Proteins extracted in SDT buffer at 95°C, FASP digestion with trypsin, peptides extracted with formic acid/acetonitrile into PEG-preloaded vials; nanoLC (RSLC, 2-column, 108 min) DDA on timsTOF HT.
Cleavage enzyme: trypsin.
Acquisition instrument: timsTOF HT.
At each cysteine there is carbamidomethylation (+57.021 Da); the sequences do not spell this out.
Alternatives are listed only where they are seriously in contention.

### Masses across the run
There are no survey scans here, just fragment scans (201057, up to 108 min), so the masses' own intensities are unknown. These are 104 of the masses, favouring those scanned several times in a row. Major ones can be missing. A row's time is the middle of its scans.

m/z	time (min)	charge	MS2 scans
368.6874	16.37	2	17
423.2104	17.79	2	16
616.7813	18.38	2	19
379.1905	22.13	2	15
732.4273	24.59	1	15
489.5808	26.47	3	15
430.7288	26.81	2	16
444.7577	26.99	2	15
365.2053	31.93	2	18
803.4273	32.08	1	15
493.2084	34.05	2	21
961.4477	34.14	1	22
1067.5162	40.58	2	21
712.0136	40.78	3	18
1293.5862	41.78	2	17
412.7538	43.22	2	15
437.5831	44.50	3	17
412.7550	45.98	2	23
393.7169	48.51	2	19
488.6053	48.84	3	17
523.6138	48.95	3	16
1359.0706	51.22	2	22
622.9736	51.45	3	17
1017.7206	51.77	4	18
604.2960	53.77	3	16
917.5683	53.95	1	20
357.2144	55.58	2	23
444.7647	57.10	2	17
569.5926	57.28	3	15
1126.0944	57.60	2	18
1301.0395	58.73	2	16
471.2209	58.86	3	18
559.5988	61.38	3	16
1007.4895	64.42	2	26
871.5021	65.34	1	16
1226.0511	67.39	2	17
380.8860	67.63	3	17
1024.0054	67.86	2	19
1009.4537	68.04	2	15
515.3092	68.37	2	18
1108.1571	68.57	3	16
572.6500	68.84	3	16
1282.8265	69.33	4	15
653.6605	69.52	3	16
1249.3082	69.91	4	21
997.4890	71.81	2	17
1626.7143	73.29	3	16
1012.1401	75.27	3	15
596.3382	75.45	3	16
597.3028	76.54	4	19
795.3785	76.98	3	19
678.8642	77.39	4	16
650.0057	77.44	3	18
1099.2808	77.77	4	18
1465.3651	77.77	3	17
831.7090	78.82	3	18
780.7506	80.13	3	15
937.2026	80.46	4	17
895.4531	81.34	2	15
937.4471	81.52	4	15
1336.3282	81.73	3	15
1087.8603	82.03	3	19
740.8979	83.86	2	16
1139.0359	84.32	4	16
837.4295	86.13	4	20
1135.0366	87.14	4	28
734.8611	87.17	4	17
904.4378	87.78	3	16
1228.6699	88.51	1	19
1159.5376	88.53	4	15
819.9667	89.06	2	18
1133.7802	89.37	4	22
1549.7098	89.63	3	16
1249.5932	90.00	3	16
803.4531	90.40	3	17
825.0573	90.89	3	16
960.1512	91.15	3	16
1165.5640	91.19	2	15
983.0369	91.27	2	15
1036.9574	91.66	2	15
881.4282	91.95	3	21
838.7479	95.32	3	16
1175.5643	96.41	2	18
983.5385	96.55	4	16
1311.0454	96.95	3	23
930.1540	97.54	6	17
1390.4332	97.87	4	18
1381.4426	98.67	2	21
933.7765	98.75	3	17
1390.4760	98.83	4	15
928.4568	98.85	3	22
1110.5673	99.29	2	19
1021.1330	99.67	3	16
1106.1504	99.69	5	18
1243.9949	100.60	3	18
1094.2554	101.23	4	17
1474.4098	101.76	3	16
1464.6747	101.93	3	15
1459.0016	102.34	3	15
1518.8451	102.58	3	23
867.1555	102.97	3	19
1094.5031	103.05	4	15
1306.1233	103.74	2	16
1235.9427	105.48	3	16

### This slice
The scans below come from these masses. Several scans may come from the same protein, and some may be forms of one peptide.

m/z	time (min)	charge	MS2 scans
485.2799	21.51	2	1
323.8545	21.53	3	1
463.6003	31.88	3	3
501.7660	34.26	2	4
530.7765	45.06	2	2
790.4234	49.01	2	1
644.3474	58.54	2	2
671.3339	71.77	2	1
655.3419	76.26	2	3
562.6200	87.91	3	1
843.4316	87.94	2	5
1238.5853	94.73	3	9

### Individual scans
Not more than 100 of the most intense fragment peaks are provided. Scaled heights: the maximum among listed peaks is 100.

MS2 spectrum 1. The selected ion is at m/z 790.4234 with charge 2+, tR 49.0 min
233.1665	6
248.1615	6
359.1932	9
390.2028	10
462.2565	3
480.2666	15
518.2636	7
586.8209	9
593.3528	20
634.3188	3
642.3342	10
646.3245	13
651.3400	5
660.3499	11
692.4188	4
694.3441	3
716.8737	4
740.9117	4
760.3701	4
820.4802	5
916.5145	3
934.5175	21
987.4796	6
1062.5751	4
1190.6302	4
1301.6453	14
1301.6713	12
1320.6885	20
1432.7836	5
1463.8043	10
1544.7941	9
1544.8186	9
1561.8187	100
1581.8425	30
Annotated peaks: nothing assigned
Peptide matches: unidentified

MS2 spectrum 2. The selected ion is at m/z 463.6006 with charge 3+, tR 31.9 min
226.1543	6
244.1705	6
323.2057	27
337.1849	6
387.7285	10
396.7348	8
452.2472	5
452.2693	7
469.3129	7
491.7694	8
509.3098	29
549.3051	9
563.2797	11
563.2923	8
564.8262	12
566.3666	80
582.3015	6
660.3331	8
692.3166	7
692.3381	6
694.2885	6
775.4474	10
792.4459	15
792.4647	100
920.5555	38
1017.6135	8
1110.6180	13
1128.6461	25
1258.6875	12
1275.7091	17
Annotated peaks: y(4) (469.31), y(5) (566.37), y(7) (792.46), y(7)++ (396.73), y(8) (920.56), y(9) (1017.61), y(9)++ (509.31), y(11) (1275.71), y(2)-H2O (226.15), y(7)-H2O++ (387.73), y(8)-NH3++ (452.27), y(10)-H2O (1128.65), y(10)-H2O++ (564.83), int(PKP) (323.21), int(PKPEP) (549.31)
Peptide matches:
* IEEPKPEPPKPK | secure, 99%

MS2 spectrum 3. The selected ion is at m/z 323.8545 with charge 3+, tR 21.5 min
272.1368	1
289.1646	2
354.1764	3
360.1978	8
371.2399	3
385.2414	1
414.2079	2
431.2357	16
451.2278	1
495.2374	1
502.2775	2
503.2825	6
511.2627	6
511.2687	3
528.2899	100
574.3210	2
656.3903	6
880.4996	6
Annotated peaks: y(2) (289.16), y(3) (360.20), y(4) (431.24), y(5) (528.29), y(6) (656.39), y(7)++ (385.24), y(2)-NH3 (272.14), y(4)-NH3 (414.21), y(5)-NH3 (511.26), y(8)-H2O (880.50), int(PAAN) (354.18)
Peptide matches:
* AELKPAANR | secure, 99%

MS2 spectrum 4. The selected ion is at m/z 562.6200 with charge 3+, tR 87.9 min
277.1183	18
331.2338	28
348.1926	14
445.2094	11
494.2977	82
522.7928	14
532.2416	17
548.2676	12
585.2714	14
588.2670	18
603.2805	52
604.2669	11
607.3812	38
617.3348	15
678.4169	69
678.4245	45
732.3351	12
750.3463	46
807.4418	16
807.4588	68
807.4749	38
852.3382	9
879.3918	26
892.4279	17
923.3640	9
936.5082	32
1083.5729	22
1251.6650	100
Annotated peaks: y(3) (331.23), y(4) (494.30), y(5) (607.38), y(6) (678.42), y(7) (807.46), y(8) (936.51), y(9) (1083.57), y(11) (1251.67), b(5) (532.24), b(6) (603.28), b(7) (750.35), b(8) (879.39), y(11)-H2O++ (617.33), b(6)-H2O (585.27), b(7)-H2O (732.34), int(FE) (277.12), int(ALY) (348.19), int(PAFE) (445.21)
Peptide matches:
* GVYDPAFEEALYALK | secure, 99%

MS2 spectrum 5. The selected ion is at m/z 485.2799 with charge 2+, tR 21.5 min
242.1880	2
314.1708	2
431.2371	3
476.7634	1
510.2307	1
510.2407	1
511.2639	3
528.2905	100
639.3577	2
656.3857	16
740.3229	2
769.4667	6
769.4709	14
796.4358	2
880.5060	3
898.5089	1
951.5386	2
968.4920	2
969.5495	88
Same neutral mass as scan 3, in a different charge state and at about the same time. Recurring here: that scan's y(4), y(5) and y(6).
Annotated peaks: y(4) (431.24), y(5) (528.29), y(6) (656.39), y(7) (769.47), y(8) (898.51), b(3) (314.17), y(5)-NH3 (511.26), y(6)-NH3 (639.36), y(8)-H2O (880.51), precursor-NH3++ (476.76), precursor (969.55), int(LK) (242.19)
Peptide matches:
* AELKPAANR | secure, 99%

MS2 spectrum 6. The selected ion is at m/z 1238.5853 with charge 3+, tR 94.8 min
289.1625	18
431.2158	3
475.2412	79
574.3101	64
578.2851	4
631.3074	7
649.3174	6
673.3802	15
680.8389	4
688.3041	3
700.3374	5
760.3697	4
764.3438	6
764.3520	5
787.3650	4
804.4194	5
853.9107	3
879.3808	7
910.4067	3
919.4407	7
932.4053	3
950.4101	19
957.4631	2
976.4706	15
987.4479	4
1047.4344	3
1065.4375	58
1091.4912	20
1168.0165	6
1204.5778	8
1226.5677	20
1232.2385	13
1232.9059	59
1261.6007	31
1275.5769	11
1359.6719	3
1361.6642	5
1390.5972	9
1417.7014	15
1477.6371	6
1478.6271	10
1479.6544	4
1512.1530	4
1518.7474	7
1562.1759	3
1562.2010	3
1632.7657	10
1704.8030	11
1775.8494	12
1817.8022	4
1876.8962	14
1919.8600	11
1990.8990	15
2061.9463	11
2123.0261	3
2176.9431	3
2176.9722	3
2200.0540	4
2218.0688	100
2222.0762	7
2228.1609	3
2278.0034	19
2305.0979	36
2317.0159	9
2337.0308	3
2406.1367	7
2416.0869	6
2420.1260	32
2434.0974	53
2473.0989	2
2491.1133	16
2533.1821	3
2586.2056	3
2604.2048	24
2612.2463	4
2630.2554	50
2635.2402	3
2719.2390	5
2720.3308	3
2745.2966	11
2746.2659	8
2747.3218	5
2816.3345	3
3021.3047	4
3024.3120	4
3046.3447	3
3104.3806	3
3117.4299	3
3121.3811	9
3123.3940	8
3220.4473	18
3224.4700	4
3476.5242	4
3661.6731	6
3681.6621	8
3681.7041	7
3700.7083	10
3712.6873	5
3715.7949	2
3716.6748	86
Annotated peaks: nothing assigned
Peptide matches: no peptide assigned

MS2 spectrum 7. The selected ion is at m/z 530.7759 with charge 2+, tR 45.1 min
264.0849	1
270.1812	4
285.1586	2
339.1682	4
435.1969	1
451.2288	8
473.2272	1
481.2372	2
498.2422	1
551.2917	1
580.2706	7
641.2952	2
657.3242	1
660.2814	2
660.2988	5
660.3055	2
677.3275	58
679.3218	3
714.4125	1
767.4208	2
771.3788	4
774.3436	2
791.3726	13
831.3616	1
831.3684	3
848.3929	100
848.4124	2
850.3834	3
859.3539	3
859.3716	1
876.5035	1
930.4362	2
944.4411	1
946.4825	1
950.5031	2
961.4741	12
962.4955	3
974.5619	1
Annotated peaks: y(3) (451.23), y(4) (580.27), y(5) (677.33), y(5)++ (339.17), y(6) (791.37), y(7) (848.39), y(8) (961.47), y(8)++ (481.24), b(3) (270.18), y(5)-NH3 (660.30), y(6)-NH3 (774.34), y(7)-NH3 (831.36), y(8)-NH3 (944.44)
Peptide matches:
* VLGNPEFER | secure, 99%

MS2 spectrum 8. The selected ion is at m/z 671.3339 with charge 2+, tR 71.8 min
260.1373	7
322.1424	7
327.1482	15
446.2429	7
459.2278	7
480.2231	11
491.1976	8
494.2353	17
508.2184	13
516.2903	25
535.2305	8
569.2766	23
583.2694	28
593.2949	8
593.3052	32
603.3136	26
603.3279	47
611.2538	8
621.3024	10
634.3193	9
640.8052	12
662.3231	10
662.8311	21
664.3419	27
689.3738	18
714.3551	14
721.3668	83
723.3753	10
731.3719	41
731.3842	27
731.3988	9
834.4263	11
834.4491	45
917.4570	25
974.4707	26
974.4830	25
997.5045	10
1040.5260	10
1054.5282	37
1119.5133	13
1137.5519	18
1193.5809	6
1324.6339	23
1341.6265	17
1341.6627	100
Annotated peaks: y(3) (494.24), y(4) (593.31), y(5) (664.34), y(6) (721.37), y(7) (834.45), y(8) (997.50), y(9) (1054.53), b(4) (508.22), b(5) (621.30), y(10)-H2O (1137.55), b(3)-H2O (327.15), a(2) (260.14), a(4) (480.22), precursor-H2O++ (662.32), precursor (1341.66)
Peptide matches:
* WTGYLGAVW(diox)TR | probable, 85%

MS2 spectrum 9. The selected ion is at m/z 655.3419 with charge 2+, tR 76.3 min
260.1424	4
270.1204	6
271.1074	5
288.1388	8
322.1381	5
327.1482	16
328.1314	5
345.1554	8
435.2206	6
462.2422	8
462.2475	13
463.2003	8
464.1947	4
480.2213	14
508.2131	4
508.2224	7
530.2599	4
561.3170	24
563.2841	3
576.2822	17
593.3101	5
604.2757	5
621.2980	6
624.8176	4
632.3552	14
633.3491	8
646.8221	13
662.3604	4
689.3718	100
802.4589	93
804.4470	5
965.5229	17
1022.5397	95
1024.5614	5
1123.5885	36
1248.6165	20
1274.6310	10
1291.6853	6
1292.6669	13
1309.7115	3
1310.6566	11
Against scan 8, the neutral mass is about 31.98 Da lighter. Recurring here: scan 8's b(4) and b(5). Shifted by that mass: scan 8's y(3) to 462.25, y(4) to 561.32, y(5) to 632.36, y(6) to 689.37, y(7) to 802.46.
Annotated peaks: y(3) (462.25), y(4) (561.32), y(5) (632.36), y(6) (689.37), y(7) (802.46), y(8) (965.52), y(9) (1022.54), y(10) (1123.59), b(2) (288.14), b(3) (345.16), b(4) (508.22), b(5) (621.30), b(2)-H2O (270.12), b(3)-H2O (327.15), a(2) (260.14), a(5) (593.31), precursor-NH3++ (646.82), int(TGY) (322.14)
Peptide matches:
* WTGYLGAVWTR | secure, 99%

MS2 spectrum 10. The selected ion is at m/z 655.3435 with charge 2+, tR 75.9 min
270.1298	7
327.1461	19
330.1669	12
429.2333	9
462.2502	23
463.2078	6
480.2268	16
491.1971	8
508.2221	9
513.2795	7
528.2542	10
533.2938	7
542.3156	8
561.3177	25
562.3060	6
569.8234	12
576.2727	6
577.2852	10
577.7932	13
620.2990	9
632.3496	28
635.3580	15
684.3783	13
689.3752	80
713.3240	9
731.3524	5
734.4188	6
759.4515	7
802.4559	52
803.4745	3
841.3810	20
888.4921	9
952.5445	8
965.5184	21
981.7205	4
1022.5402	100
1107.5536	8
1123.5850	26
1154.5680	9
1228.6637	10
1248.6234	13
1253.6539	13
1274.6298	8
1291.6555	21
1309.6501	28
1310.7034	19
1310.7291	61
The same precursor as scan 9 and at about the same time. Recurring here: that scan's y(3), y(4), y(5), y(6), y(7), y(8), y(9) and y(10).
Annotated peaks: y(3) (462.25), y(4) (561.32), y(5) (632.35), y(6) (689.38), y(7) (802.46), y(8) (965.52), y(9) (1022.54), y(10) (1123.59), y(10)++ (562.31), b(4) (508.22), b(3)-H2O (327.15), b(7)-H2O (731.35), a(4) (480.23)
Peptide matches:
* WTGYLGAVWTR | secure, 99%

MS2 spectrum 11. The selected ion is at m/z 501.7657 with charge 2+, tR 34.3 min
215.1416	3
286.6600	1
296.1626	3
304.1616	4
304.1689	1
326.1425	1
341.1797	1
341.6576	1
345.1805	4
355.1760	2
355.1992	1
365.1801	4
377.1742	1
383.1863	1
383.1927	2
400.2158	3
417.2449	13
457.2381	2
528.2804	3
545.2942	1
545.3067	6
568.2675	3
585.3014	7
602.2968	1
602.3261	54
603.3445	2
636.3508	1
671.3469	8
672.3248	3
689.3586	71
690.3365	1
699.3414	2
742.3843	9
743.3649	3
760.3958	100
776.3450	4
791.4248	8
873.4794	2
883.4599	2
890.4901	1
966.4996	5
Annotated peaks: y(2) (304.16), y(3) (417.24), y(4) (545.31), y(5) (602.33), y(6) (689.36), y(6)++ (345.18), y(7) (760.40), y(8) (873.48), y(3)-NH3 (400.22), y(4)-NH3 (528.28), y(5)-NH3 (585.30), y(6)-H2O (671.35), y(6)-NH3 (672.32), y(7)-H2O (742.38), y(7)-NH3 (743.36), b(3)-H2O (296.16), b(4)-H2O (383.19), b(6)-H2O (568.27), a(2) (215.14)
Peptide matches:
* ELASGQLER | secure, 99%

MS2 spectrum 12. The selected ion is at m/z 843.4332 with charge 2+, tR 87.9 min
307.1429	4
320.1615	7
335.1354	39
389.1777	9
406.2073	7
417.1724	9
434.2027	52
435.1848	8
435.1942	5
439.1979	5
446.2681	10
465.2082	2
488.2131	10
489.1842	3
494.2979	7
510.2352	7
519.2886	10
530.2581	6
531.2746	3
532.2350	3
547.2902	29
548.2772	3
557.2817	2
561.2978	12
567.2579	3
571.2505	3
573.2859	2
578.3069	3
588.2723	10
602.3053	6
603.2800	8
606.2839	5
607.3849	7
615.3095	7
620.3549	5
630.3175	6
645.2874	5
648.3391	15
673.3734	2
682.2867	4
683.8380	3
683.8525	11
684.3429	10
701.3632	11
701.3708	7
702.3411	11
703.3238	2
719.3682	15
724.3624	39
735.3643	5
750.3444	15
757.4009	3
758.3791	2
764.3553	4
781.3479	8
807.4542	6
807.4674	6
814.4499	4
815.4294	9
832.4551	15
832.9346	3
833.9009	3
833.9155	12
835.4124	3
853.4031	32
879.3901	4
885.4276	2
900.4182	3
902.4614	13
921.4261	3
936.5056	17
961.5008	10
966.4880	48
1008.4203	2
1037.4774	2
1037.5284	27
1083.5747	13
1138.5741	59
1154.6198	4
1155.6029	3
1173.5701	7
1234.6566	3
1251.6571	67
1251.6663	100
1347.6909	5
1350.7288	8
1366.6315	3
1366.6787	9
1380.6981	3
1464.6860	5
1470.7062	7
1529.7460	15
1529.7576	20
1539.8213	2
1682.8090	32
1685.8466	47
The same neutral mass as scan 4, in a different charge state and at about the same time. Shared peaks include scan 4's b(7), b(8), y(4), y(5), y(7), y(8), y(9) and y(11).
Annotated peaks: y(4) (494.30), y(5) (607.38), y(7) (807.47), y(8) (936.51), y(9) (1083.57), y(10) (1154.62), y(11) (1251.67), y(12) (1366.68), y(12)++ (683.85), y(13) (1529.76), b(3) (320.16), b(4) (435.18), b(5) (532.24), b(6) (603.28), b(7) (750.34), b(8) (879.39), b(9) (1008.42), y(11)-NH3 (1234.66), b(4)-H2O (417.17), precursor (1685.85), int(PAFEEA) (645.29)
Peptide matches:
* GVYDPAFEEALYALK | secure, 99%

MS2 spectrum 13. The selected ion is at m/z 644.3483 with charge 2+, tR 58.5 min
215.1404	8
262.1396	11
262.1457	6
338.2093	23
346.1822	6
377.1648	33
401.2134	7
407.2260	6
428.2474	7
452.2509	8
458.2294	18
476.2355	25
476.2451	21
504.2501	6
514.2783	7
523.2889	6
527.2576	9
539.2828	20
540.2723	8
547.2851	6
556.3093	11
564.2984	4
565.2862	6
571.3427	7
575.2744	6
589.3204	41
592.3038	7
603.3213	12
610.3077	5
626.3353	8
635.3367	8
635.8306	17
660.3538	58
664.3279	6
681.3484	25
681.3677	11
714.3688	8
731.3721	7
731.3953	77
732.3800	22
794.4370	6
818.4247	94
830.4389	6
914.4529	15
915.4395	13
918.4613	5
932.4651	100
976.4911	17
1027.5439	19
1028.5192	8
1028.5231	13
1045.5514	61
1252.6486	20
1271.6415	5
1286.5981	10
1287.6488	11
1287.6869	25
Annotated peaks: y(2) (262.14), y(3) (377.16), y(4) (476.24), y(5) (589.32), y(6) (660.35), y(7) (731.40), y(8) (818.42), y(9) (932.47), y(10) (1045.55), y(10)++ (523.29), y(4)-H2O (458.23), y(7)-NH3 (714.37), y(9)-H2O (914.45), y(9)-NH3 (915.44), y(10)-H2O (1027.54), y(10)-NH3 (1028.52), y(10)-H2O++ (514.28), b(3)-H2O (338.21), b(4)-H2O (452.25), b(5)-H2O (539.28), b(5)-NH3 (540.27), b(6)-H2O (610.31), b(7)-H2O (681.35), b(8)-H2O (794.44), a(2) (215.14), precursor-H2O++ (635.34), precursor-NH3++ (635.83), int(LLNS) (428.25)
Peptide matches:
* ELLNSAALVDDK | secure, 99%

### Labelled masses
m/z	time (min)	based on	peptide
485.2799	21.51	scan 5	AELKPAANR
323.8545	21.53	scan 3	AELKPAANR
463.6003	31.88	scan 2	IEEPKPEPPKPK
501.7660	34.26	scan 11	ELASGQLER
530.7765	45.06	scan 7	VLGNPEFER
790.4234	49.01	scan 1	unknown
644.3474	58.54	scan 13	ELLNSAALVDDK
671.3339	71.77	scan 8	WTGYLGAVW(diox)TR
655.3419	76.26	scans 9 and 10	WTGYLGAVWTR
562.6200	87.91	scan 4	GVYDPAFEEALYALK
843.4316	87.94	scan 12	GVYDPAFEEALYALK
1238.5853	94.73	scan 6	unknown